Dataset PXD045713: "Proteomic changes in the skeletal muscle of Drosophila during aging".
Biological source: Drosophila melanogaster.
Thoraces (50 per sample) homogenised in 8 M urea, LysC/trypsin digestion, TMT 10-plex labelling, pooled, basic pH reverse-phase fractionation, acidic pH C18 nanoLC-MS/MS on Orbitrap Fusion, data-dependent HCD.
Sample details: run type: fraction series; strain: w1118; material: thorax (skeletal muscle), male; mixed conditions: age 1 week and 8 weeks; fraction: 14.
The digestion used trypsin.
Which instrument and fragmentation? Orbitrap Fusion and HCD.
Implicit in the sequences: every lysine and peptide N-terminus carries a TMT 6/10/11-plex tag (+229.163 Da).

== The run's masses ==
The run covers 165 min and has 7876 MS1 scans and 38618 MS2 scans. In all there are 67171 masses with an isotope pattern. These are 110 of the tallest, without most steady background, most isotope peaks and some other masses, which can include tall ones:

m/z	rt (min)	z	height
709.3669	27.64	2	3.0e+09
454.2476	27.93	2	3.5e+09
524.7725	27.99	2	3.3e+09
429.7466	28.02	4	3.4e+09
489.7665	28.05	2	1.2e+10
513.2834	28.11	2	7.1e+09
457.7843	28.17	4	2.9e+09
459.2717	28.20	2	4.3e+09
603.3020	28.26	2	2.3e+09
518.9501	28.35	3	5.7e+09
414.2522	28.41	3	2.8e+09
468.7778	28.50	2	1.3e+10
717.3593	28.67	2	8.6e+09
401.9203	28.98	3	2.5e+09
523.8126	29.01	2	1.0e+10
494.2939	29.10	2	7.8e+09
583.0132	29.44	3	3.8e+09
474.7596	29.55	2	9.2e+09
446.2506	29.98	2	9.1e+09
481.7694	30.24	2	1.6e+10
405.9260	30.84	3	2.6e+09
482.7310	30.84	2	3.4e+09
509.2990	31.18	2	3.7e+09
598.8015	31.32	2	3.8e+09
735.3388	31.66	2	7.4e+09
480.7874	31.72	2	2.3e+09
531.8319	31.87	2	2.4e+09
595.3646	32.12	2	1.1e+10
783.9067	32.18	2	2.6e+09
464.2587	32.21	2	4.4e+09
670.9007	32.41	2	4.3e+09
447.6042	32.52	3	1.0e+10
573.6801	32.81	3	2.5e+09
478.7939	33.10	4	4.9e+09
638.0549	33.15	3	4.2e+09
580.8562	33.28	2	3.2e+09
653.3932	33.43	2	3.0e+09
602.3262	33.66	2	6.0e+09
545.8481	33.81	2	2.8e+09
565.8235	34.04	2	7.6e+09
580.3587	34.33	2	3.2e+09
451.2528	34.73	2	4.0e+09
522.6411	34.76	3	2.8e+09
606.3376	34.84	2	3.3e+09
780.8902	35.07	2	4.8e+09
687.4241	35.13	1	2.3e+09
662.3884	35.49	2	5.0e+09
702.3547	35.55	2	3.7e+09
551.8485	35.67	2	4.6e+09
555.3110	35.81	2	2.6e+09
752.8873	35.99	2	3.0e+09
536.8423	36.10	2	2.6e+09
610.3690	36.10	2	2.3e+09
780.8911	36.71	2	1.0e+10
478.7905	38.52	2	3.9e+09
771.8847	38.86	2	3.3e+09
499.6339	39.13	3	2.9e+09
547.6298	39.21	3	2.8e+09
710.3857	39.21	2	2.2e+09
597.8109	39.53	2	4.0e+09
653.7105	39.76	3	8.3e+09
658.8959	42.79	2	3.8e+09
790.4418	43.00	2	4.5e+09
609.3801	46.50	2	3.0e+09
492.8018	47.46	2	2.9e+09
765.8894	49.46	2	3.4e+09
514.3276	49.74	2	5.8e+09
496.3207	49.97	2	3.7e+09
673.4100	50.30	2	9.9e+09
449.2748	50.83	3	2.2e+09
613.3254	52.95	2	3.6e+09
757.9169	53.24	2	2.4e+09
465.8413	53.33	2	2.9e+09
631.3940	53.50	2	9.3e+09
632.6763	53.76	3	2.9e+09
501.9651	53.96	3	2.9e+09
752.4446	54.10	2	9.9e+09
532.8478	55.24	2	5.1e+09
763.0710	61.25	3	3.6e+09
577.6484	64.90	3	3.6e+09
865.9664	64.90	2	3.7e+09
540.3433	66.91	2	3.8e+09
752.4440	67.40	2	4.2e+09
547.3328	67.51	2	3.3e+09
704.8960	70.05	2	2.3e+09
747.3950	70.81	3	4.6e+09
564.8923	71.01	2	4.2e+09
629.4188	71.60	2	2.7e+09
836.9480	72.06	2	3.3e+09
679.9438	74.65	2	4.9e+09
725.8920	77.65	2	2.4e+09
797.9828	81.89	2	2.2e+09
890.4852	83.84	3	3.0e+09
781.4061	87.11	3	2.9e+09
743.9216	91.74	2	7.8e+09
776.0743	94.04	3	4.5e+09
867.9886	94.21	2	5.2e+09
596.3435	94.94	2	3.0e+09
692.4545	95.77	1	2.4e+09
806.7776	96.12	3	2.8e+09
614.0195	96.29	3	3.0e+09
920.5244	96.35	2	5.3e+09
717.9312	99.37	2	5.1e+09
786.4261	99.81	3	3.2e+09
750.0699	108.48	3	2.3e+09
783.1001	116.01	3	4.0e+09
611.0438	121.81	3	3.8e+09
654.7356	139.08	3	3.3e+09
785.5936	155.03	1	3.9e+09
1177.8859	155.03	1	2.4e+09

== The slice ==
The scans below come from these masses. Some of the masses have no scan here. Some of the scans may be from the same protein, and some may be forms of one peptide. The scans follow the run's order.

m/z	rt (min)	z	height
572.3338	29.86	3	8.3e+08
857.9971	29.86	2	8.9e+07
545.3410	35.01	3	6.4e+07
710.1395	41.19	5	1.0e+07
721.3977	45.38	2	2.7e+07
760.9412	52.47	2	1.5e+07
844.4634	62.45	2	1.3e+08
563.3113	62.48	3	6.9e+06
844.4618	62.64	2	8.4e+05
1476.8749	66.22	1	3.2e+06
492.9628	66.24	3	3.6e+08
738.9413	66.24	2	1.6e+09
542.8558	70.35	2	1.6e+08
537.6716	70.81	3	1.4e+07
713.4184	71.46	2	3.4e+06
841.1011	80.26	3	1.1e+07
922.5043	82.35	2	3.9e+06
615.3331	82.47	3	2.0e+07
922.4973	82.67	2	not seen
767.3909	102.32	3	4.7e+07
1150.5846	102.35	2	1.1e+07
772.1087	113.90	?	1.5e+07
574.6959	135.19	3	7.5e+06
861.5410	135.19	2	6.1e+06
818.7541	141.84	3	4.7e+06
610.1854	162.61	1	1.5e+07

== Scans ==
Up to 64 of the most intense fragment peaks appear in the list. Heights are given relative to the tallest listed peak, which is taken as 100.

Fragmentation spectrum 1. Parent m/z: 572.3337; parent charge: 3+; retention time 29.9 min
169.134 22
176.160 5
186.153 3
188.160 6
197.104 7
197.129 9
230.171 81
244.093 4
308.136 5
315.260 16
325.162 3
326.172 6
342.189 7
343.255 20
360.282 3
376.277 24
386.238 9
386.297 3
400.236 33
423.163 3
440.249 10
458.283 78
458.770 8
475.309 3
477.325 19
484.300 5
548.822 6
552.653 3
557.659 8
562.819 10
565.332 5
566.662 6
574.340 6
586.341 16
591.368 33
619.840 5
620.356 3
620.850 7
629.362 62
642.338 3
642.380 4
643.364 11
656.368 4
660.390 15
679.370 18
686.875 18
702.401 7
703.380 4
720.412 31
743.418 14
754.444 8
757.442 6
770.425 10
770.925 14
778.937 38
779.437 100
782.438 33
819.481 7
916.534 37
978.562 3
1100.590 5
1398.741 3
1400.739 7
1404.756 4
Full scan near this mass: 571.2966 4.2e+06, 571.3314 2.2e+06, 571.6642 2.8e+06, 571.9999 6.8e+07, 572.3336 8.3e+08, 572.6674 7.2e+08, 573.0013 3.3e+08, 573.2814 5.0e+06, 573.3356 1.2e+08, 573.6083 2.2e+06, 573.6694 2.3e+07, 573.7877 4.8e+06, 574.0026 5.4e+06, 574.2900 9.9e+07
Peak identities: 376.277 y1 +K | 477.325 y2 +T | 591.368 y3 +N | 720.412 y4 +E | 819.481 y5 +V | 916.534 y6 +P | 458.770 y6++ | 565.332 y8++ +GR | 629.362 y9++ +Q | 686.875 y10++ +D | 343.255 b1 +I | 458.283 b2 +D | 586.341 b3 +Q | 643.364 b4 +G | 400.236 b5++ +R | 562.819 b8++ +PVE | 619.840 b9++ +N | 574.340 y3-NH3 | 702.401 y4-H2O | 703.380 y4-NH3 | 620.356 y9-H2O++ | 620.850 y9-NH3++ | 782.438 b5-NH3 | 440.249 b6-NH3++ | 978.562 b7-NH3 | 315.260 a1 | 566.662 prec-NH3+++ | 169.134 int. PV-CO | 197.129 int. PV | 244.093 int. DQ | 326.172 int. PVE | 342.189 int. QGR | 230.171 cleaved tag
Peptide call: IDQGRPVENTK (secure)
From: FI01544p (Rab1, O18332)

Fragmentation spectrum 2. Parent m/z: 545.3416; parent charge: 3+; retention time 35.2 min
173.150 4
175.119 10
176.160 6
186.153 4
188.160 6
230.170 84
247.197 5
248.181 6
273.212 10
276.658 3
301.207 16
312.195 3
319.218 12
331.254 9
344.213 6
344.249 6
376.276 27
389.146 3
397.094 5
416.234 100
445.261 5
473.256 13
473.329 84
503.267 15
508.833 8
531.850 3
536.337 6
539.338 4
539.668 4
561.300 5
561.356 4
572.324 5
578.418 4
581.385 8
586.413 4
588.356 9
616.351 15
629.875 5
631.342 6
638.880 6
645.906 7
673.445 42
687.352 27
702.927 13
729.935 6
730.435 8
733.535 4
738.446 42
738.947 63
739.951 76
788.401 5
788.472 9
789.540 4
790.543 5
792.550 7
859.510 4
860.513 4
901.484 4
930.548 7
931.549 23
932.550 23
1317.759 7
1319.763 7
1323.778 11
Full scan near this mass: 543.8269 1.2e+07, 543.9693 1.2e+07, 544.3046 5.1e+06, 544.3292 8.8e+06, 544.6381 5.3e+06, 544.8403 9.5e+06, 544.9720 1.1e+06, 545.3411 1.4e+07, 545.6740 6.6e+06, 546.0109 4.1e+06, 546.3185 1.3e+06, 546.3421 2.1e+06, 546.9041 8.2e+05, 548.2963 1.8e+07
Peak identities: 376.276 y1 +K | 733.535 y2 +K | 531.850 y5++ +DTI | 581.385 y6++ +V | 645.906 y7++ +E | 344.213 b1 +N | 473.256 b2 +E | 572.324 b3 +V | 687.352 b4 +D | 788.401 b5 +T | 901.484 b6 +I | 629.875 b7++ +K | 445.261 a2 | 539.338 prec-H2O+++ | 539.668 prec-NH3+++ | 230.170 cleaved tag
Peptide call: NEVDTIKK (probable)
From: RE37995p (mIF2, Q8MS23)

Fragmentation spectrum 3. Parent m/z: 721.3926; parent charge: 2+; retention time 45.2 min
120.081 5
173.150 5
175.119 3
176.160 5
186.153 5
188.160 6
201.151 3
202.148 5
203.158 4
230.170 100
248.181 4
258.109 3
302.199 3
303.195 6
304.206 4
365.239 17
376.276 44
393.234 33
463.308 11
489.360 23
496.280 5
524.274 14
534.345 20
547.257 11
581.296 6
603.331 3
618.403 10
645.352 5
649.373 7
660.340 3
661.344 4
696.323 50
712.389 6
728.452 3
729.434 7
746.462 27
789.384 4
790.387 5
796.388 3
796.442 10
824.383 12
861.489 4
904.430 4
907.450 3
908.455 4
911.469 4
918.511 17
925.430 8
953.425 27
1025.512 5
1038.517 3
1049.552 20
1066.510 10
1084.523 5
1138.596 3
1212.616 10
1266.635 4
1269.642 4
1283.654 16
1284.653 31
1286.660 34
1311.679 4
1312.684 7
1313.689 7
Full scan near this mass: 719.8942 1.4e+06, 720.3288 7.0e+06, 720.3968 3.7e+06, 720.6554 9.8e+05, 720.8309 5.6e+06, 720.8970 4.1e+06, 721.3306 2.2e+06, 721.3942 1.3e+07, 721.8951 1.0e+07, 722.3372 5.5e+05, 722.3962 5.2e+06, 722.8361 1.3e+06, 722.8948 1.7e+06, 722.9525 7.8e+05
Peak identities: 376.276 y1 +K | 489.360 y2 +L | 618.403 y3 +E | 746.462 y4 +Q | 861.489 y5 +D | 918.511 y6 +G | 1049.552 y7 +M | 393.234 b1 +Y | 524.274 b2 +M | 581.296 b3 +G | 696.323 b4 +D | 824.383 b5 +Q | 953.425 b6 +E | 1066.510 b7 +L | 728.452 y4-H2O | 729.434 y4-NH3 | 365.239 a1 | 496.280 a2 | 796.388 a5 | 925.430 a6 | 1038.517 a7 | 712.389 prec-H2O++ | 258.109 int. QE | 230.170 cleaved tag
Peptide call: YMGDQELK (secure)
From: MIP07042p (CG8493-RB, C0PV27)

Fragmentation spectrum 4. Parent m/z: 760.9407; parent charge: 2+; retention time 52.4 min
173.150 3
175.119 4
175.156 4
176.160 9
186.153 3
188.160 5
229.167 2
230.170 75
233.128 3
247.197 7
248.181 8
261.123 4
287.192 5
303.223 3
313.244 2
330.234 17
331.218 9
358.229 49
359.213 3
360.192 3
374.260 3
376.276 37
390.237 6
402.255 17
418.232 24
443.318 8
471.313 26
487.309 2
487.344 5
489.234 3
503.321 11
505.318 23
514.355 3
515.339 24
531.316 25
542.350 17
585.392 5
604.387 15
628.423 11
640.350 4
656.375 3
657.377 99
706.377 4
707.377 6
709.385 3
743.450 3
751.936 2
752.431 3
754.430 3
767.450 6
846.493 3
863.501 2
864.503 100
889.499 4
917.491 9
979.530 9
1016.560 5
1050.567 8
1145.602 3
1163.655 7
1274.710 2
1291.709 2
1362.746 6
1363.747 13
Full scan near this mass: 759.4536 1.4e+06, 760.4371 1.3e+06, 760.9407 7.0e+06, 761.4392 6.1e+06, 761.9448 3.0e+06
Peak identities: 376.276 y1 +K | 505.318 y2 +E | 604.387 y3 +V | 767.450 y4 +Y | 864.503 y5 +P | 979.530 y6 +D | 1050.567 y7 +A | 1163.655 y8 +L | 358.229 b1 +Q | 471.313 b2 +L | 542.350 b3 +A | 657.377 b4 +D | 754.430 b5 +P | 917.491 b6 +Y | 1016.560 b7 +V | 1145.602 b8 +E | 487.309 y2-H2O | 846.493 y5-H2O | 640.350 b4-NH3 | 330.234 a1 | 443.318 a2 | 514.355 a3 | 889.499 a6 | 751.936 prec-H2O++ | 752.431 prec-NH3++ | 233.128 int. PY-CO | 261.123 int. PY | 360.192 int. PYV | 489.234 int. PYVE | 230.170 cleaved tag
Peptide call: QLADPYVEK (secure)
From: rRNA methyltransferase 2, mitochondrial (Mrm2, Q9VDT6)

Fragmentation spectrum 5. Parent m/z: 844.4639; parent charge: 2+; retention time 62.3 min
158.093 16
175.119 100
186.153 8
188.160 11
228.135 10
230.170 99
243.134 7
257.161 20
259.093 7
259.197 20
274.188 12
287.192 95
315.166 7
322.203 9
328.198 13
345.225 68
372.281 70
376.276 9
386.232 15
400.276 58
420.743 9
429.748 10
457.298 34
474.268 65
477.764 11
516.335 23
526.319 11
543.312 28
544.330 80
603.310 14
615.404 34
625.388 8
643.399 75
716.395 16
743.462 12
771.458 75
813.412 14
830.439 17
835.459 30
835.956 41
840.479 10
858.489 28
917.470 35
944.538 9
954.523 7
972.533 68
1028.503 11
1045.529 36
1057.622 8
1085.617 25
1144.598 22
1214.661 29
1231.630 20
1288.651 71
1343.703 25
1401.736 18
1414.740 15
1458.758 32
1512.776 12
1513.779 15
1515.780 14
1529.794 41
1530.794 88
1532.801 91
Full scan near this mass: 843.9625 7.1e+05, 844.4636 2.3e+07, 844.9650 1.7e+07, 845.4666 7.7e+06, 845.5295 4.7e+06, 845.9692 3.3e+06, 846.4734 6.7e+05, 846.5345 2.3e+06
Peak identities: 175.119 y1 +R | 274.188 y2 +V | 345.225 y3 +A | 474.268 y4 +E | 603.310 y5 +E | 716.395 y6 +L | 830.439 y7 +N | 917.470 y8 +S | 1045.529 y9 +Q | 1144.598 y10 +V | 1231.630 y11 +S | 1288.651 y12 +G | 1401.736 y13 +I | 287.192 b1 +G | 400.276 b2 +I | 457.298 b3 +G | 544.330 b4 +S | 643.399 b5 +V | 771.458 b6 +Q | 858.489 b7 +S | 972.533 b8 +N | 1085.617 b9 +L | 1214.661 b10 +E | 1343.703 b11 +E | 1414.740 b12 +A | 158.093 y1-NH3 | 257.161 y2-NH3 | 328.198 y3-NH3 | 813.412 y7-NH3 | 1028.503 y9-NH3 | 526.319 b4-H2O | 625.388 b5-H2O | 840.479 b7-H2O | 954.523 b8-H2O | 259.197 a1 | 372.281 a2 | 516.335 a4 | 615.404 a5 | 743.462 a6 | 944.538 a8 | 1057.622 a9 | 835.459 prec-H2O++ | 835.956 prec-NH3++ | 228.135 int. VQ | 243.134 int. LE | 259.093 int. EE | 315.166 int. SVQ | 230.170 cleaved tag
Peptide call: GIGSVQSNLEEAVR (secure)
From: Division abnormally delayed protein (dally, Q24114)

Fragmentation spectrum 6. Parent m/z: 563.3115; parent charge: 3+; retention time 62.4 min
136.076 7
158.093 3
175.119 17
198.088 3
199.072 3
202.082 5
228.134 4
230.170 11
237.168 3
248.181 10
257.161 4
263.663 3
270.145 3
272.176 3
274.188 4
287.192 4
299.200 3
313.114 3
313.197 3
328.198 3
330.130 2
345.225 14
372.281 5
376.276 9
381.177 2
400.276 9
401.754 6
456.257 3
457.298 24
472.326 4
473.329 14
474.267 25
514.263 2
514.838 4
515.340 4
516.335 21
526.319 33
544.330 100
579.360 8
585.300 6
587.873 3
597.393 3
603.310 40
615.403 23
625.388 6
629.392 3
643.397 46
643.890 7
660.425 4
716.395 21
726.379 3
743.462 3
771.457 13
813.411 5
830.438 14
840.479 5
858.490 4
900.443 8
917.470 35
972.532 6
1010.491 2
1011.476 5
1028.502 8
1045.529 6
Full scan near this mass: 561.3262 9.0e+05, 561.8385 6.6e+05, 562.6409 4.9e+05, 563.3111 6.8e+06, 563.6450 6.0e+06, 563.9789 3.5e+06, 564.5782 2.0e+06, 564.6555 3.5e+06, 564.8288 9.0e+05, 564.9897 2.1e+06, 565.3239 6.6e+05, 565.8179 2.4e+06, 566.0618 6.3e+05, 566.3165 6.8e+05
Same neutral mass as scan 5, in a different charge state and at about the same time. Recurring here: scan 5's y2, y3, y4, y5, y6, y7, y8 and y9.
Peak identities: 175.119 y1 +R | 274.188 y2 +V | 345.225 y3 +A | 474.267 y4 +E | 603.310 y5 +E | 716.395 y6 +L | 830.438 y7 +N | 917.470 y8 +S | 1045.529 y9 +Q | 287.192 b1 +G | 400.276 b2 +I | 457.298 b3 +G | 544.330 b4 +S | 643.397 b5 +V | 771.457 b6 +Q | 858.490 b7 +S | 972.532 b8 +N | 158.093 y1-NH3 | 257.161 y2-NH3 | 328.198 y3-NH3 | 456.257 y4-H2O | 585.300 y5-H2O | 813.411 y7-NH3 | 900.443 y8-NH3 | 1028.502 y9-NH3 | 514.263 y9-H2O++ | 526.319 b4-H2O | 625.388 b5-H2O | 840.479 b7-H2O | 372.281 a2 | 516.335 a4 | 615.403 a5 | 743.462 a6 | 202.082 int. SN | 228.134 int. VQ | 330.130 int. EEA | 230.170 cleaved tag
Peptide call: GIGSVQSNLEEAVR (secure)
From: Division abnormally delayed protein (dally, Q24114)

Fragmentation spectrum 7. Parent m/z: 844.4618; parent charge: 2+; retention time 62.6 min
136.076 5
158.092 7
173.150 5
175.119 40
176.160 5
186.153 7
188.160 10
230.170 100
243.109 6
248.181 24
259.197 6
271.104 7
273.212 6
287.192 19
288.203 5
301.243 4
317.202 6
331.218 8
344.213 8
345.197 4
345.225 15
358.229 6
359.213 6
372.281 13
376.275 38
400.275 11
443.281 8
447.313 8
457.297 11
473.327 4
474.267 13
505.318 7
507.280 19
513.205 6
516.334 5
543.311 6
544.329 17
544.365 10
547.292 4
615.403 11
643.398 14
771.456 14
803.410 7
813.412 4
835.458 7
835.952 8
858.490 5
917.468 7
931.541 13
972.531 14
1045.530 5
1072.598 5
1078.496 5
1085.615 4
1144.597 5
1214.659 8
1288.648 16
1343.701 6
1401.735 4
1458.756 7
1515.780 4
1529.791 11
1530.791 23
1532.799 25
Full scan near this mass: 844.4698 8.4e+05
The same neutral mass as scan 6, in a different charge state and at about the same time. Recurring here: that scan's b6, b7, b8, y1, y3, y4, y8 and y9.
Peak identities: 175.119 y1 +R | 345.225 y3 +AV | 474.267 y4 +E | 917.468 y8 | 1045.530 y9 +Q | 1144.597 y10 +V | 1288.648 y12 +GS | 1401.735 y13 +I | 287.192 b1 +G | 400.275 b2 +I | 457.297 b3 +G | 544.329 b4 +S | 643.398 b5 +V | 771.456 b6 +Q | 858.490 b7 +S | 972.531 b8 +N | 1085.615 b9 +L | 1214.659 b10 +E | 1343.701 b11 +E | 158.092 y1-NH3 | 813.412 y7-NH3 | 259.197 a1 | 372.281 a2 | 516.334 a4 | 615.403 a5 | 835.458 prec-H2O++ | 835.952 prec-NH3++ | 230.170 cleaved tag
Peptide call: GIGSVQSNLEEAVR (secure)
From: Division abnormally delayed protein (dally, Q24114)

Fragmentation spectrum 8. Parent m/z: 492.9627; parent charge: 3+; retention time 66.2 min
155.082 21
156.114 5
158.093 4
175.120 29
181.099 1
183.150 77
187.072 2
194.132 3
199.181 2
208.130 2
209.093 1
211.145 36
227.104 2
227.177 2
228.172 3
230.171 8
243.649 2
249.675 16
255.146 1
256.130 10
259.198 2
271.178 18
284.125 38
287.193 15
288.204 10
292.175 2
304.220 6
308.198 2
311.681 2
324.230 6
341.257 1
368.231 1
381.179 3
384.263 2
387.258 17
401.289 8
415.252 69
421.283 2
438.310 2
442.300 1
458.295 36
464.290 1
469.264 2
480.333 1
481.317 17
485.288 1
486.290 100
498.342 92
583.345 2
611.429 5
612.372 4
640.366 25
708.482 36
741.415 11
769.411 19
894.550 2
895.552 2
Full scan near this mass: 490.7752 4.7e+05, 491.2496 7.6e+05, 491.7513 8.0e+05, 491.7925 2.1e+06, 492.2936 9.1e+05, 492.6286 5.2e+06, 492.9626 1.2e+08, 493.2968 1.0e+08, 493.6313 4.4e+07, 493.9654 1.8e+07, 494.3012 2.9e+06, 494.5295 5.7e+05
Peak identities: 175.120 y1 +R | 288.204 y2 +I | 401.289 y3 +I | 498.342 y4 +P | 249.675 y4++ | 611.429 y5 +I | 708.482 y6 +P | 894.550 y8 +GE | 287.193 b1 +G | 415.252 b2 +Q | 486.290 b3 +A | 583.345 b4 +P | 640.366 b5 +G | 769.411 b6 +E | 158.093 y1-NH3 | 271.178 y2-NH3 | 384.263 y3-NH3 | 480.333 y4-H2O | 481.317 y4-NH3 | 469.264 b3-NH3 | 259.198 a1 | 387.258 a2 | 458.295 a3 | 612.372 a5 | 741.415 a6 | 155.082 int. PG | 183.150 int. PI-CO | 187.072 int. GE | 199.181 int. II-CO | 209.093 int. EP-H2O | 211.145 int. PI | 227.104 int. EP | 227.177 int. II | 284.125 int. PGE | 308.198 int. PIP | 324.230 int. IPI | 381.179 int. PGEP | 421.283 int. PIPI | 230.171 cleaved tag
Peptide call: GQAPGEPIPIIR (secure)
From: Cuticular protein 49Aa (Cpr49Aa, A8DRW0)

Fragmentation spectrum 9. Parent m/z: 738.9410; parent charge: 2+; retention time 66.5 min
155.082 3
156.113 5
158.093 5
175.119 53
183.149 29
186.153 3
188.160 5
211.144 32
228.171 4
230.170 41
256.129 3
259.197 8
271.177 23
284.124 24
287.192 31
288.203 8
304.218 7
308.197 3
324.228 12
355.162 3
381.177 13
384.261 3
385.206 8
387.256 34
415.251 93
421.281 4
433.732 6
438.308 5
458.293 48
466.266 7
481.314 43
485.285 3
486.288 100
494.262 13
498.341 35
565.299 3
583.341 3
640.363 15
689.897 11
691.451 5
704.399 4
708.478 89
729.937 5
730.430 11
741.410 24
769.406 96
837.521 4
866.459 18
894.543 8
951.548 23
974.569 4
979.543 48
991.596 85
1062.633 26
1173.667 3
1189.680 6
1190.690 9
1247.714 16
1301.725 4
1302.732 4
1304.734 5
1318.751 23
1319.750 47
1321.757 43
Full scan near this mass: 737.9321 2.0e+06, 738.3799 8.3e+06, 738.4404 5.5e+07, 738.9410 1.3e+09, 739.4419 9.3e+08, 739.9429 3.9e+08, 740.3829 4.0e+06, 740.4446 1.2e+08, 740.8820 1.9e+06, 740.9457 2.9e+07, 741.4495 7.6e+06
The same neutral mass as scan 8, at another charge and at about the same time. Shared peaks include that scan's b4, b5, b6, y1, y2, y4, y6 and y8.
Peak identities: 175.119 y1 +R | 288.203 y2 +I | 498.341 y4 +PI | 708.478 y6 +PI | 837.521 y7 +E | 894.543 y8 +G | 991.596 y9 +P | 1062.633 y10 +A | 1190.690 y11 +Q | 287.192 b1 +G | 415.251 b2 +Q | 486.288 b3 +A | 583.341 b4 +P | 640.363 b5 +G | 769.406 b6 +E | 866.459 b7 +P | 979.543 b8 +I | 1189.680 b10 +PI | 158.093 y1-NH3 | 271.177 y2-NH3 | 384.261 y3-NH3 | 481.314 y4-NH3 | 691.451 y6-NH3 | 974.569 y9-NH3 | 1173.667 y11-NH3 | 259.197 a1 | 387.256 a2 | 458.293 a3 | 741.410 a6 | 951.548 a8 | 729.937 prec-H2O++ | 730.430 prec-NH3++ | 155.082 int. PG | 183.149 int. PI-CO | 211.144 int. PI | 284.124 int. PGE | 308.197 int. PIP | 324.228 int. IPI | 355.162 int. APGE | 381.177 int. PGEP | 421.281 int. PIPI | 494.262 int. PGEPI | 230.170 cleaved tag
Peptide call: GQAPGEPIPIIR (secure)
From: Cuticular protein 49Aa (Cpr49Aa, A8DRW0)

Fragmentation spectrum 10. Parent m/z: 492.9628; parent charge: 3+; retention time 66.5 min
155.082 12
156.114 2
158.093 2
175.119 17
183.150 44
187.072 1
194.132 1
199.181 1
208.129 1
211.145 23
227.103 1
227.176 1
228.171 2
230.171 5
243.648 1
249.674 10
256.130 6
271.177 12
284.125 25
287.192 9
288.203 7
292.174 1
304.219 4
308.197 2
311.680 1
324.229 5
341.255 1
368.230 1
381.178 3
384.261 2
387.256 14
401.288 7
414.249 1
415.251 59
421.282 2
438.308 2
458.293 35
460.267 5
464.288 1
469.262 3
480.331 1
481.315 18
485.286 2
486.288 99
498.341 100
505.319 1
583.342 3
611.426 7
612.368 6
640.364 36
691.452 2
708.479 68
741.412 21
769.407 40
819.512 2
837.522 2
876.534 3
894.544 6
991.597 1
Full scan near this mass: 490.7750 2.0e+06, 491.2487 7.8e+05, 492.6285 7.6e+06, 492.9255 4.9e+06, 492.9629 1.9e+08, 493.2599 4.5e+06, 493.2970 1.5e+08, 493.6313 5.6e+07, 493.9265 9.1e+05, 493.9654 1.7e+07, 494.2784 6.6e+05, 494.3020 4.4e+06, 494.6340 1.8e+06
Same precursor as scan 8 and at about the same time. The peaks in common include that scan's y1, y2, y3, y4, y4++, y5, y6 and y8.
Peak identities: 175.119 y1 +R | 288.203 y2 +I | 401.288 y3 +I | 498.341 y4 +P | 249.674 y4++ | 611.426 y5 +I | 708.479 y6 +P | 837.522 y7 +E | 894.544 y8 +G | 991.597 y9 +P | 287.192 b1 +G | 415.251 b2 +Q | 486.288 b3 +A | 583.342 b4 +P | 640.364 b5 +G | 769.407 b6 +E | 158.093 y1-NH3 | 271.177 y2-NH3 | 384.261 y3-NH3 | 480.331 y4-H2O | 481.315 y4-NH3 | 691.452 y6-NH3 | 819.512 y7-H2O | 876.534 y8-H2O | 469.262 b3-NH3 | 387.256 a2 | 458.293 a3 | 612.368 a5 | 741.412 a6 | 155.082 int. PG | 183.150 int. PI-CO | 187.072 int. GE | 199.181 int. II-CO | 211.145 int. PI | 227.103 int. EP | 227.176 int. II | 284.125 int. PGE | 308.197 int. PIP | 324.229 int. IPI | 381.178 int. PGEP | 421.282 int. PIPI | 230.171 cleaved tag
Peptide call: GQAPGEPIPIIR (secure)
From: Cuticular protein 49Aa (Cpr49Aa, A8DRW0)

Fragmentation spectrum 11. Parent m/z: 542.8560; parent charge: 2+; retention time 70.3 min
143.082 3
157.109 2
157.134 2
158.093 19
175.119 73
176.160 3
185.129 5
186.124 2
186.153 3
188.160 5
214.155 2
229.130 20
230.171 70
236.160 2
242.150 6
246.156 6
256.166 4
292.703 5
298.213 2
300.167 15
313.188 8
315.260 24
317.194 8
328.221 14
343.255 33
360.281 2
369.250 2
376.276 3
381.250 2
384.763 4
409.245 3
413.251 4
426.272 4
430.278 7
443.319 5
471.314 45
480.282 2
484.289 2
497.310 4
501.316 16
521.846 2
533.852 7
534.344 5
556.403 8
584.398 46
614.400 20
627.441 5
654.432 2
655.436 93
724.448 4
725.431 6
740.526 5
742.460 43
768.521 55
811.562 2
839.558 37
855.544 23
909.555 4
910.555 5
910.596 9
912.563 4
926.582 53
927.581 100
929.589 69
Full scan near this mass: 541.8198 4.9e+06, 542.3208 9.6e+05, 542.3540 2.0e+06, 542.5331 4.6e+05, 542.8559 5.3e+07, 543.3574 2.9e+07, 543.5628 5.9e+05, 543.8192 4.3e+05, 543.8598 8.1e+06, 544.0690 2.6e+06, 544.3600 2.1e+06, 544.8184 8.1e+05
Peak identities: 175.119 y1 +R | 246.156 y2 +A | 317.194 y3 +A | 430.278 y4 +L | 501.316 y5 +A | 614.400 y6 +L | 742.460 y7 +Q | 343.255 b1 +L | 471.314 b2 +Q | 584.398 b3 +L | 655.436 b4 +A | 768.521 b5 +L | 839.558 b6 +A | 910.596 b7 +A | 157.109 y1-H2O | 158.093 y1-NH3 | 229.130 y2-NH3 | 300.167 y3-NH3 | 413.251 y4-NH3 | 484.289 y5-NH3 | 725.431 y7-NH3 | 315.260 a1 | 443.319 a2 | 556.403 a3 | 627.441 a4 | 740.526 a5 | 811.562 a6 | 533.852 prec-H2O++ | 534.344 prec-NH3++ | 143.082 int. AA | 157.134 int. LA-CO | 185.129 int. LA | 214.155 int. QL-CO | 242.150 int. QL | 256.166 int. ALA | 298.213 int. LAL | 313.188 int. QLA | 369.250 int. LALA | 426.272 int. QLAL | 230.171 cleaved tag
Peptide call: LQLALAAR (secure)
From: Moesin/ezrin/radixin homolog 1 (Moe, P46150)

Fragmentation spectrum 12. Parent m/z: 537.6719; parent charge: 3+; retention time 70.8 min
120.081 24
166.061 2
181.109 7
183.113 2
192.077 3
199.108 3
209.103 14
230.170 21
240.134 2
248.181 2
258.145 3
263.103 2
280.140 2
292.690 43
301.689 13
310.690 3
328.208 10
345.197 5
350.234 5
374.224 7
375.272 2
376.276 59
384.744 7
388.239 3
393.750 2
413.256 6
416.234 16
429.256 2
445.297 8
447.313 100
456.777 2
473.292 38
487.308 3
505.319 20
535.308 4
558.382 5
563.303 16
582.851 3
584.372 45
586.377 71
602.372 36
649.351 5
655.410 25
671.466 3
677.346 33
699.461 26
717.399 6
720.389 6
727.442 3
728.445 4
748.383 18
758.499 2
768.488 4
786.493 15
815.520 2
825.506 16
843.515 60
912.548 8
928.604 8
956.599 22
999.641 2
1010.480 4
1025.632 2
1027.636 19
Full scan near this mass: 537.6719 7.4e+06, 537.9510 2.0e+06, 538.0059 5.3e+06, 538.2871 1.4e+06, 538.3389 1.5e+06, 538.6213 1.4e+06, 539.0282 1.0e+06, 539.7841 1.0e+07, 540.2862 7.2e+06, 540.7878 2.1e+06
Peak identities: 376.276 y1 +K | 447.313 y2 +A | 584.372 y3 +H | 292.690 y3++ | 655.410 y4 +A | 328.208 y4++ | 768.488 y5 +L | 912.548 y7 +SG | 456.777 y7++ | 1025.632 y8 +L | 374.224 b2 +GS | 473.292 b3 +V | 586.377 b4 +L | 699.461 b5 +L | 786.493 b6 +S | 843.515 b7 +G | 956.599 b8 +L | 1027.636 b9 +A | 582.851 b10++ +H | 445.297 a3 | 558.382 a4 | 671.466 a5 | 758.499 a6 | 815.520 a7 | 928.604 a8 | 999.641 a9 | 181.109 int. AH-CO | 209.103 int. AH | 240.134 int. LSG-H2O | 258.145 int. LSG | 280.140 int. AHA | 230.170 cleaved tag
Peptide call: GSVLLSGLAHAK (secure)
From: RE37995p (mIF2, Q8MS23)

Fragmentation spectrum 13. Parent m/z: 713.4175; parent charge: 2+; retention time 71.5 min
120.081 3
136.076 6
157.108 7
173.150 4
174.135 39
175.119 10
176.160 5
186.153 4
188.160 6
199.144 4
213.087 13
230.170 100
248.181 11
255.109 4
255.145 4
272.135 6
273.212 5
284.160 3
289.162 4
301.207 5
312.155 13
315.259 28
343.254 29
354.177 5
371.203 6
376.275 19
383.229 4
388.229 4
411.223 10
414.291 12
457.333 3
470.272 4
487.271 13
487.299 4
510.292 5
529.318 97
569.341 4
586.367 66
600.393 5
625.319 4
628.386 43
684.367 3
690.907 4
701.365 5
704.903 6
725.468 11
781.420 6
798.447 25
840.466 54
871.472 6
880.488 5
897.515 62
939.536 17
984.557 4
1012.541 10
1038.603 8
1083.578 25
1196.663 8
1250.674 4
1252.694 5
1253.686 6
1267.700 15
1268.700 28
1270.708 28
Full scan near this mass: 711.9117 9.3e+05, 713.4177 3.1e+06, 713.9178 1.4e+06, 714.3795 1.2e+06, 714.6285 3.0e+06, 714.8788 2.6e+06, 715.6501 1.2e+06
Peak identities: 175.119 y1 +R | 725.468 y7 | 301.207 b1 +A | 487.271 b3 +AD | 701.365 b5 +VD | 871.472 b7 +LG | 984.557 b8 +L | 157.108 y1-H2O | 255.145 y2-NH3 | 273.212 a1 | 704.903 prec-NH3++ | 230.170 cleaved tag
Peptide call: AADVDLGLVAPR (probable)
From: Uncharacterized protein, isoform M (CG8154, M9PF57)

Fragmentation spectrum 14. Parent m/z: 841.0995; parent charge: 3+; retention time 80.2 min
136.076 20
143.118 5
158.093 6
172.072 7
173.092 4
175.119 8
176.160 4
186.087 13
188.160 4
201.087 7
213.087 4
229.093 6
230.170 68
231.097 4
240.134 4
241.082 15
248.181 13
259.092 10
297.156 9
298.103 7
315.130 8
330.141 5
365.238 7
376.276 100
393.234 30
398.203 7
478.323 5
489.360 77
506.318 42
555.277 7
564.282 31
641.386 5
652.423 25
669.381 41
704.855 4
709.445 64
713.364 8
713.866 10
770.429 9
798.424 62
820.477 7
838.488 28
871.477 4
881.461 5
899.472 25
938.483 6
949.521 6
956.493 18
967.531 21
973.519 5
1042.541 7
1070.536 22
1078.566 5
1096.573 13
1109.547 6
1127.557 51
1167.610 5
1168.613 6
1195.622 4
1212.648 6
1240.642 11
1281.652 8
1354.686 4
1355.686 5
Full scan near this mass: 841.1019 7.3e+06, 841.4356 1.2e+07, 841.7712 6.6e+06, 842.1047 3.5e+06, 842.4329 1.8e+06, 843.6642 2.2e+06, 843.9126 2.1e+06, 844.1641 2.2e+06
Peak identities: 376.276 y1 +K | 489.360 y2 +L | 652.423 y3 +Y | 709.445 y4 +G | 838.488 y5 +E | 967.531 y6 +E | 1096.573 y7 +E | 1167.610 y8 +A | 1281.652 y9 +N | 393.234 b1 +Y | 506.318 b2 +L | 669.381 b3 +Y | 798.424 b4 +E | 899.472 b5 +T | 956.493 b6 +G | 1070.536 b7 +N | 1127.557 b8 +G | 1240.642 b9 +I | 1354.686 b10 +N | 820.477 y5-H2O | 949.521 y6-H2O | 1078.566 y7-H2O | 881.461 b5-H2O | 938.483 b6-H2O | 1109.547 b8-H2O | 365.238 a1 | 478.323 a2 | 641.386 a3 | 770.429 a4 | 871.477 a5 | 1042.541 a7 | 1212.648 a9 | 158.093 int. NA-CO | 172.072 int. GN | 173.092 int. AE-CO | 186.087 int. NA | 201.087 int. AE | 213.087 int. ET-H2O | 229.093 int. GNG | 231.097 int. ET | 241.082 int. EE-H2O | 259.092 int. EE | 315.130 int. NAE | 330.141 int. TGNG | 136.076 imm Y | 230.170 cleaved tag | 1168.613 y8 isotope | 1355.686 b10 isotope
Peptide call: YLYETGNGINAEEEGYLK (secure)
From: Cuticular protein 49Aa (Cpr49Aa, A8DRW0)

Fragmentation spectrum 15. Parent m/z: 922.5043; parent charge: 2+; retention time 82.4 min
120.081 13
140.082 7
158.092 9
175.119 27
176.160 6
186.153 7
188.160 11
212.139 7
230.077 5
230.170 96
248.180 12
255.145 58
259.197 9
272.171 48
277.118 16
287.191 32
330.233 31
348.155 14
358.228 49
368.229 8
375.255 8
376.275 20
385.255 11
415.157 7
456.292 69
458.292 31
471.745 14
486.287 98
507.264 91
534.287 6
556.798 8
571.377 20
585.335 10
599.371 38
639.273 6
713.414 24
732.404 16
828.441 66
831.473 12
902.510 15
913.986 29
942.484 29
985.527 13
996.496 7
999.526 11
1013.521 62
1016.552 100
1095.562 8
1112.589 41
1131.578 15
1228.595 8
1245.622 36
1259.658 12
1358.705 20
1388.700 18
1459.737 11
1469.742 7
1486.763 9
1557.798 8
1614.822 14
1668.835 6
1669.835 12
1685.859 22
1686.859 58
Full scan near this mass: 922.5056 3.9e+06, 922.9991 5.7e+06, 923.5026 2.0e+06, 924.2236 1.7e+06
Peak identities: 175.119 y1 +R | 272.171 y2 +P | 385.255 y3 +L | 456.292 y4 +A | 585.335 y5 +E | 732.404 y6 +F | 831.473 y7 +V | 902.510 y8 +A | 1016.552 y9 +N | 1131.578 y10 +D | 1245.622 y11 +N | 1358.705 y12 +I | 1486.763 y13 +Q | 1557.798 y14 +A | 287.191 b1 +G | 358.228 b2 +A | 486.287 b3 +Q | 599.371 b4 +I | 713.414 b5 +N | 828.441 b6 +D | 942.484 b7 +N | 1013.521 b8 +A | 1112.589 b9 +V | 1259.658 b10 +F | 1388.700 b11 +E | 1459.737 b12 +A | 158.092 y1-NH3 | 255.145 y2-NH3 | 368.229 y3-NH3 | 999.526 y9-NH3 | 1228.595 y11-NH3 | 1469.742 y13-NH3 | 996.496 b8-NH3 | 1095.562 b9-NH3 | 259.197 a1 | 330.233 a2 | 458.292 a3 | 571.377 a4 | 985.527 a8 | 913.986 prec-NH3++ | 230.077 int. ND | 277.118 int. FE | 348.155 int. FEA | 415.157 int. NDNA | 120.081 imm F | 230.170 cleaved tag
Peptide call: GAQINDNAVFEALPR (probable)
From: Cysteine--tRNA ligase, cytoplasmic (CysRS, Q7KN90)

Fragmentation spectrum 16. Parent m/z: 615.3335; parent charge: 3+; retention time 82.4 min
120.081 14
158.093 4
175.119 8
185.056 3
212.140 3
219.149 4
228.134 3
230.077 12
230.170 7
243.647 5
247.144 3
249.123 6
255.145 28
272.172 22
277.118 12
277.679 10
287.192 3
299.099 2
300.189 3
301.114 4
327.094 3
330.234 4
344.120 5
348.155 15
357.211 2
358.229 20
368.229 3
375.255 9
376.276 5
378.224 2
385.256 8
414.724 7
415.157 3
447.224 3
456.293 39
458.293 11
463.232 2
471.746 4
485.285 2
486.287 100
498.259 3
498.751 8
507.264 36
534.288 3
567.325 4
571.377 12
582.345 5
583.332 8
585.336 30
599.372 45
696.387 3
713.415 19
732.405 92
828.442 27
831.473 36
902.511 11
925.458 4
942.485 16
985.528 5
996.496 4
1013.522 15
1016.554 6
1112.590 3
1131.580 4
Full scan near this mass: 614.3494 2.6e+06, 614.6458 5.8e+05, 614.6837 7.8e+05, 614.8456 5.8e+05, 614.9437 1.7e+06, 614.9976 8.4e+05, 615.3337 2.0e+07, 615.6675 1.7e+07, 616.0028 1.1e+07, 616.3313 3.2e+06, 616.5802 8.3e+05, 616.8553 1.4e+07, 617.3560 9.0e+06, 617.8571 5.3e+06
Same neutral mass as scan 15, at another charge and at about the same time. Shared peaks include scan 15's y3, y4, y5, y6, y7, y8, y9 and y10.
Peak identities: 175.119 y1 +R | 272.172 y2 +P | 385.256 y3 +L | 456.293 y4 +A | 585.336 y5 +E | 732.405 y6 +F | 831.473 y7 +V | 902.511 y8 +A | 1016.554 y9 +N | 1131.580 y10 +D | 287.192 b1 +G | 358.229 b2 +A | 486.287 b3 +Q | 599.372 b4 +I | 713.415 b5 +N | 828.442 b6 +D | 942.485 b7 +N | 1013.522 b8 +A | 1112.590 b9 +V | 158.093 y1-NH3 | 255.145 y2-NH3 | 368.229 y3-NH3 | 567.325 y5-H2O | 582.345 b4-NH3 | 696.387 b5-NH3 | 925.458 b7-NH3 | 996.496 b8-NH3 | 330.234 a2 | 458.293 a3 | 571.377 a4 | 985.528 a8 | 219.149 int. VF-CO | 228.134 int. IN | 230.077 int. ND | 247.144 int. VF | 249.123 int. FE-CO | 277.118 int. FE | 301.114 int. DNA | 344.120 int. NDN | 348.155 int. FEA | 415.157 int. NDNA | 447.224 int. AVFE | 120.081 imm F | 230.170 cleaved tag
Peptide call: GAQINDNAVFEALPR (secure)
From: Cysteine--tRNA ligase, cytoplasmic (CysRS, Q7KN90)

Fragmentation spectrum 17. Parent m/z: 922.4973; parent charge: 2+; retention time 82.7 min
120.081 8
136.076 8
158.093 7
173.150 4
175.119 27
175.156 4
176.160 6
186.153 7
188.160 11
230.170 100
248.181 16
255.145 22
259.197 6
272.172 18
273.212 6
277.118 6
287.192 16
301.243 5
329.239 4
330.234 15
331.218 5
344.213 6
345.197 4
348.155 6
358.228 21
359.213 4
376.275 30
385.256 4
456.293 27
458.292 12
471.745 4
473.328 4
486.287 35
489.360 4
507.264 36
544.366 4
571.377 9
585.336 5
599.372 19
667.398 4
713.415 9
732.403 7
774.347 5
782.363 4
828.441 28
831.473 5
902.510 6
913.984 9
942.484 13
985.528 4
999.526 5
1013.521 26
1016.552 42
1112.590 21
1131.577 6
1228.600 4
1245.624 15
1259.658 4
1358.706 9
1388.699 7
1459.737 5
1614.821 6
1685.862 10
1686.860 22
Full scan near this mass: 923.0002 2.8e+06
The same neutral mass as scan 16, in a different charge state and at about the same time. The peaks in common include scan 16's y3, y4, y5, y6, y7, y8, y9 and y10.
Peak identities: 175.119 y1 +R | 272.172 y2 +P | 385.256 y3 +L | 456.293 y4 +A | 585.336 y5 +E | 732.403 y6 +F | 831.473 y7 +V | 902.510 y8 +A | 1016.552 y9 +N | 1131.577 y10 +D | 1245.624 y11 +N | 1358.706 y12 +I | 287.192 b1 +G | 358.228 b2 +A | 486.287 b3 +Q | 599.372 b4 +I | 713.415 b5 +N | 828.441 b6 +D | 942.484 b7 +N | 1013.521 b8 +A | 1112.590 b9 +V | 1259.658 b10 +F | 1388.699 b11 +E | 1459.737 b12 +A | 158.093 y1-NH3 | 255.145 y2-NH3 | 999.526 y9-NH3 | 1228.600 y11-NH3 | 259.197 a1 | 330.234 a2 | 458.292 a3 | 571.377 a4 | 985.528 a8 | 913.984 prec-NH3++ | 277.118 int. FE | 348.155 int. FEA | 120.081 imm F | 230.170 cleaved tag
Peptide call: GAQINDNAVFEALPR (secure)
From: Cysteine--tRNA ligase, cytoplasmic (CysRS, Q7KN90)

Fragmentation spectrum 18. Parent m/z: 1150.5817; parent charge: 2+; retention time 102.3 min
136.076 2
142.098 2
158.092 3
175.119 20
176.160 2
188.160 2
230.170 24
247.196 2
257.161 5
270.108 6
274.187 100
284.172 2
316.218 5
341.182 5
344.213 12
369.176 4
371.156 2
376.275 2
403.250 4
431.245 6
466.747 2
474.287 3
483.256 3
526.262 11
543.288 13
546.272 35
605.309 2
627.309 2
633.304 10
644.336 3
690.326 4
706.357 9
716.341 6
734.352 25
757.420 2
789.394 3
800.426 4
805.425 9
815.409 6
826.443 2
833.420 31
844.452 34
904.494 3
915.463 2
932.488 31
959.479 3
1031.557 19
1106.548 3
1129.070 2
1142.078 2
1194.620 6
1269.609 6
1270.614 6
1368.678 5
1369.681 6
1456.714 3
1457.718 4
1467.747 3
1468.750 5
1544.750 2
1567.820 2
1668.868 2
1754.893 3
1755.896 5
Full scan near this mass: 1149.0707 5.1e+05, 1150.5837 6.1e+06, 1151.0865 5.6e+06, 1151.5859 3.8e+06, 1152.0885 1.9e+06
Peak identities: 175.119 y1 +R | 274.187 y2 +V | 543.288 y5 +PGD | 644.336 y6 +T | 757.420 y7 +L | 844.452 y8 +S | 959.479 y9 +D | 1106.548 y10 +F | 1269.609 y11 +Y | 1368.678 y12 +V | 1467.747 y13 +V | 1754.893 y16 +STV | 344.213 b1 +N | 431.245 b2 +S | 546.272 b3 +D | 633.304 b4 +S | 734.352 b5 +T | 833.420 b6 +V | 932.488 b7 +V | 1031.557 b8 +V | 1194.620 b9 +Y | 1456.714 b11 +FD | 158.092 y1-NH3 | 257.161 y2-NH3 | 526.262 y5-NH3 | 627.309 y6-NH3 | 826.443 y8-H2O | 716.341 b5-H2O | 815.409 b6-H2O | 915.463 b7-NH3 | 316.218 a1 | 403.250 a2 | 605.309 a4 | 706.357 a5 | 805.425 a6 | 904.494 a7 | 1142.078 prec-NH3++ | 270.108 int. PGD | 369.176 int. PGDV | 371.156 int. TPGD | 136.076 imm Y | 230.170 cleaved tag | 1270.614 y11 isotope | 1369.681 y12 isotope | 1457.718 b11 isotope | 1468.750 y13 isotope | 1755.896 y16 isotope
Peptide call: NSDSTVVVYFDSLTPGDVR (secure)
From: CD109 antigen (Tep2, Q9NFV7)

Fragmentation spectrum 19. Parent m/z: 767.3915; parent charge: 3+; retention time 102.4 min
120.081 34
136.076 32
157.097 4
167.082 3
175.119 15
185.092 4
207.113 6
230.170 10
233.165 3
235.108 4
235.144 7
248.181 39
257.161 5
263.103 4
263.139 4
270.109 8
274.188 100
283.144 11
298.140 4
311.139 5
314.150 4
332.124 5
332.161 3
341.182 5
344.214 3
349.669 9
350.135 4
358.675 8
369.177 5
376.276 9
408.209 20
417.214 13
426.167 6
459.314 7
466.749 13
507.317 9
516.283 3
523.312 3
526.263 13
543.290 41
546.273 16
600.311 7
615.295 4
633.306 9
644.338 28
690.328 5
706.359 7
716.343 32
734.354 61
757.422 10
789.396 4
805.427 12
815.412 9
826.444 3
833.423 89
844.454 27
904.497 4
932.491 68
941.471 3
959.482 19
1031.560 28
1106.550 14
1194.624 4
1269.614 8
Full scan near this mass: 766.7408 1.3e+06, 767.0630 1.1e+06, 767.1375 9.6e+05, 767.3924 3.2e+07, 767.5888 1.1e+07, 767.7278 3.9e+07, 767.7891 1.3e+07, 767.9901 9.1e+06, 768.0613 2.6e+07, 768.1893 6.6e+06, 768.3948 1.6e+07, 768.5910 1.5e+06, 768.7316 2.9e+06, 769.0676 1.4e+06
The same neutral mass as scan 18, in a different charge state and at about the same time. Recurring here: that scan's y2, y5, y6, y7, y8, y9, y10 and y11.
Peak identities: 175.119 y1 +R | 274.188 y2 +V | 543.290 y5 +PGD | 644.338 y6 +T | 757.422 y7 +L | 844.454 y8 +S | 959.482 y9 +D | 1106.550 y10 +F | 1269.614 y11 +Y | 344.214 b1 +N | 546.273 b3 +SD | 633.306 b4 +S | 734.354 b5 +T | 833.423 b6 +V | 932.491 b7 +V | 1031.560 b8 +V | 1194.624 b9 +Y | 257.161 y2-NH3 | 526.263 y5-NH3 | 826.444 y8-H2O | 941.471 y9-H2O | 615.295 b4-H2O | 716.343 b5-H2O | 815.412 b6-H2O | 706.359 a5 | 805.427 a6 | 904.497 a7 | 235.108 int. FD-CO | 235.144 int. VY-CO | 263.103 int. FD | 263.139 int. VY | 270.109 int. PGD | 283.144 int. YF-CO | 311.139 int. YF | 332.124 int. FDS-H2O | 350.135 int. FDS | 369.177 int. PGDV | 426.167 int. YFD | 120.081 imm F | 136.076 imm Y | 230.170 cleaved tag
Peptide call: NSDSTVVVYFDSLTPGDVR (secure)
From: CD109 antigen (Tep2, Q9NFV7)

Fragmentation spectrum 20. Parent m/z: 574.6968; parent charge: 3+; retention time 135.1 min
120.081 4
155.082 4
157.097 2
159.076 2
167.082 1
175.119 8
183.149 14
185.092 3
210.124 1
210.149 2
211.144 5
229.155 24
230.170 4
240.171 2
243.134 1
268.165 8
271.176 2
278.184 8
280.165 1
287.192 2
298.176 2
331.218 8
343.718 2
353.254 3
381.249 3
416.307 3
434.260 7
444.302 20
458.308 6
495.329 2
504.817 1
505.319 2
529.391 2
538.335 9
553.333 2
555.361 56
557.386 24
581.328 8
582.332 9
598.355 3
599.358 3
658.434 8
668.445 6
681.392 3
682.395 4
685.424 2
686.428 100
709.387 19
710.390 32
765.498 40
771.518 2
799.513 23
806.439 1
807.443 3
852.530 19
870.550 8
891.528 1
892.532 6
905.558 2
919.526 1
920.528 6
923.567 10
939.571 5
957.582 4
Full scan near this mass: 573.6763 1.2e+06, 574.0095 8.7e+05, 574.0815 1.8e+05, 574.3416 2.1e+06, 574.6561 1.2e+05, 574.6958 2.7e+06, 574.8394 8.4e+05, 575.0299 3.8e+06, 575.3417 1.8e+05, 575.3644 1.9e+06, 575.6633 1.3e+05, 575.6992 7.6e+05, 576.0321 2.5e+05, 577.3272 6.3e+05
Peak identities: 175.119 y1 +R | 458.308 y4 +GIL | 555.361 y5 +P | 278.184 y5++ | 668.445 y6 +L | 765.498 y7 +P | 852.530 y8 +S | 923.567 y9 +A | 331.218 b1 +T | 444.302 b2 +I | 557.386 b3 +L | 686.428 b4 +E | 799.513 b5 +I | 870.550 b6 +A | 957.582 b7 +S | 271.176 y2-NH3 | 538.335 y5-NH3 | 905.558 y9-H2O | 939.571 b7-H2O | 416.307 a2 | 529.391 a3 | 658.434 a4 | 771.518 a5 | 155.082 int. PG | 157.097 int. SP-CO | 159.076 int. AS | 167.082 int. SP-H2O | 183.149 int. PL-CO | 185.092 int. SP | 211.144 int. PL | 243.134 int. LE | 268.165 int. LPG | 280.165 int. SPL-H2O | 298.176 int. SPL | 381.249 int. LPGI | 230.170 cleaved tag
Peptide call: TILEIASPLPGILR (secure)
From: Sponge, isoform E (spg, Q9VAS8)

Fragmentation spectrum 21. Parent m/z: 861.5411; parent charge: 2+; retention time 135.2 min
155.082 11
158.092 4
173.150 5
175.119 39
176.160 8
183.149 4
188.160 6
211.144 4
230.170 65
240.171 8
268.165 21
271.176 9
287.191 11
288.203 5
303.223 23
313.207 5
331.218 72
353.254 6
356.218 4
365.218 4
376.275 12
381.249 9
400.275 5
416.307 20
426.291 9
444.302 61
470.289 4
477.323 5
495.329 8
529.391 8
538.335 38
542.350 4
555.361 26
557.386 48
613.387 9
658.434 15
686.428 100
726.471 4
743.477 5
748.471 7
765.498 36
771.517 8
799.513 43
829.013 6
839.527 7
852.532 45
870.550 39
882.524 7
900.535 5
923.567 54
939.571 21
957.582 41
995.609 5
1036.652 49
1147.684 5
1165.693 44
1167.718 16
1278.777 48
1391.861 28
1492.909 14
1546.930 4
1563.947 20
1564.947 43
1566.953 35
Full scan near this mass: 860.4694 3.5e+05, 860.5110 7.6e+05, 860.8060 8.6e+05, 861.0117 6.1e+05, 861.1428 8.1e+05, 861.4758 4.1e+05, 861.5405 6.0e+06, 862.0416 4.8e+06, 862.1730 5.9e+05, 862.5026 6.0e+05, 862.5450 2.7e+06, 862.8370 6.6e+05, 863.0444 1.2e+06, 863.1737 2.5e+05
The same neutral mass as scan 20, in a different charge state and at about the same time. The peaks in common include that scan's b5, b6, b7, y1, y5, y7, y8 and y9.
Peak identities: 175.119 y1 +R | 288.203 y2 +L | 555.361 y5 +PGI | 765.498 y7 +PL | 852.532 y8 +S | 923.567 y9 +A | 1036.652 y10 +I | 1165.693 y11 +E | 1278.777 y12 +L | 1391.861 y13 +I | 331.218 b1 +T | 444.302 b2 +I | 557.386 b3 +L | 686.428 b4 +E | 799.513 b5 +I | 870.550 b6 +A | 957.582 b7 +S | 1167.718 b9 +PL | 158.092 y1-NH3 | 271.176 y2-NH3 | 538.335 y5-NH3 | 748.471 y7-NH3 | 1147.684 y11-H2O | 426.291 b2-H2O | 939.571 b7-H2O | 303.223 a1 | 416.307 a2 | 529.391 a3 | 658.434 a4 | 771.517 a5 | 155.082 int. PG | 183.149 int. PL-CO | 211.144 int. PL | 268.165 int. LPG | 356.218 int. ILE | 365.218 int. PLPG | 381.249 int. LPGI | 230.170 cleaved tag
Peptide call: TILEIASPLPGILR (secure)
From: Sponge, isoform E (spg, Q9VAS8)

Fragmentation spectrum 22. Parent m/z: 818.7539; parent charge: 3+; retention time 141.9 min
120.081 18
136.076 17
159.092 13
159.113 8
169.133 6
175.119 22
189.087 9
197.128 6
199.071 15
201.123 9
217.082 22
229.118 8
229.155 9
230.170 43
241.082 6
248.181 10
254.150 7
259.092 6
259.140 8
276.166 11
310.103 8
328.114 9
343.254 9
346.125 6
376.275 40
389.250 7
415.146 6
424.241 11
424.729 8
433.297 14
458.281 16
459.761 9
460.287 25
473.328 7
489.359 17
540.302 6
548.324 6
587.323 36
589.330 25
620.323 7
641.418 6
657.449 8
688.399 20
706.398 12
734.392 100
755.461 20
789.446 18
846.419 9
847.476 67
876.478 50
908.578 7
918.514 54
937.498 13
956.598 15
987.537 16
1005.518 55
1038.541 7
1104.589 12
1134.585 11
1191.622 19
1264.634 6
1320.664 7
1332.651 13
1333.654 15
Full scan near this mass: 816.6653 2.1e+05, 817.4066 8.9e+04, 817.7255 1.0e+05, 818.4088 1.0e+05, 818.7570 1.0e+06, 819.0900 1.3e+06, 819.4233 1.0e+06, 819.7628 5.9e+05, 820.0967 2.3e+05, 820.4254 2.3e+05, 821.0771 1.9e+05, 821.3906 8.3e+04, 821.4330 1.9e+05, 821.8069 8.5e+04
Peak identities: 175.119 y1 +R | 276.166 y2 +T | 389.250 y3 +L | 460.287 y4 +A | 589.330 y5 +E | 688.399 y6 +V | 789.446 y7 +T | 876.478 y8 +S | 1005.518 y9 +E | 1104.589 y10 +V | 1191.622 y11 +S | 1320.664 y12 +E | 343.254 b1 +L | 458.281 b2 +D | 587.323 b3 +E | 734.392 b4 +F | 847.476 b5 +L | 918.514 b6 +A | 1134.585 b8 +SE | 259.140 y2-NH3 | 987.537 b7-H2O | 1332.651 b10-H2O | 706.398 a4 | 189.087 int. ST | 199.071 int. SE-H2O | 201.123 int. TV | 217.082 int. SE | 229.118 int. VE | 241.082 int. EE-H2O | 259.092 int. EE | 328.114 int. SEE-H2O | 346.125 int. SEE | 120.081 imm F | 230.170 cleaved tag | 1333.654 b10-H2O isotope
Peptide call: LDEFLASEESVESTVEALTR (secure)
From: FI18829p1 (CG5613-RB, H5V8D6)

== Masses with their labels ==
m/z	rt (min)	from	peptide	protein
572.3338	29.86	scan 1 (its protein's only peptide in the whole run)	IDQGRPVENTK	Rab1 (rests on one peptide)
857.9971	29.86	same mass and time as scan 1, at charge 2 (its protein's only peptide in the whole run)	IDQGRPVENTK	Rab1 (rests on one peptide)
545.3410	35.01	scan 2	NEVDTIKK	mIF2
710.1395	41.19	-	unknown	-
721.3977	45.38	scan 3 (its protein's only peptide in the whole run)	YMGDQELK	MIP07042p (C0PV27) (rests on one peptide)
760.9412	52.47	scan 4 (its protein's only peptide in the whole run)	QLADPYVEK	Mrm2 (rests on one peptide)
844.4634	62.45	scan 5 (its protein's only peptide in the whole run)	GIGSVQSNLEEAVR	dally (rests on one peptide)
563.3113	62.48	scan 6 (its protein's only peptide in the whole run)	GIGSVQSNLEEAVR	dally (rests on one peptide)
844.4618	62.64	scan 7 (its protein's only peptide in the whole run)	GIGSVQSNLEEAVR	dally (rests on one peptide)
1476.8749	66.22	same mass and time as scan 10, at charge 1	GQAPGEPIPIIR	Cpr49Aa
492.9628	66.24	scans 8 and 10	GQAPGEPIPIIR	Cpr49Aa
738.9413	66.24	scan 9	GQAPGEPIPIIR	Cpr49Aa
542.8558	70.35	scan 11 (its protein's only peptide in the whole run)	LQLALAAR	Moe (rests on one peptide)
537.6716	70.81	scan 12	GSVLLSGLAHAK	mIF2
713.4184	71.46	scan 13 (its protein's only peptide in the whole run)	AADVDLGLVAPR	Uncharacterized protein, isoform M (M9PF57) (rests on one peptide)
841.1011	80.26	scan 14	YLYETGNGINAEEEGYLK	Cpr49Aa
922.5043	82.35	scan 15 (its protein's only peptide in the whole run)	GAQINDNAVFEALPR	CysRS (rests on one peptide)
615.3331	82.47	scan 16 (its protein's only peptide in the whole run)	GAQINDNAVFEALPR	CysRS (rests on one peptide)
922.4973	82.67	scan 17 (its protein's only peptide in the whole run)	GAQINDNAVFEALPR	CysRS (rests on one peptide)
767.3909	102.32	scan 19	NSDSTVVVYFDSLTPGDVR	Tep2
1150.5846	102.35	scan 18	NSDSTVVVYFDSLTPGDVR	Tep2
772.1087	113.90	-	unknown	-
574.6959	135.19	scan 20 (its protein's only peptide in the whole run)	TILEIASPLPGILR	spg (rests on one peptide)
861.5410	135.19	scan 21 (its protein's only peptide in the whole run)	TILEIASPLPGILR	spg (rests on one peptide)
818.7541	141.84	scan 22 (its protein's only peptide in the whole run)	LDEFLASEESVESTVEALTR	FI18829p1 (H5V8D6) (rests on one peptide)
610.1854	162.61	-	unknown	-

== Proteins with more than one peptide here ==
- Scans 2 and 12: 2 peptides of RE37995p (mIF2, Q8MS23). These scans cover residues 366-377 and 650-657 of its 696 residues.
- Scans 8, 9, 10 and 14: 2 peptides of Cuticular protein 49Aa (Cpr49Aa, A8DRW0). These scans cover residues 24-35 and 48-65 of its 144 residues.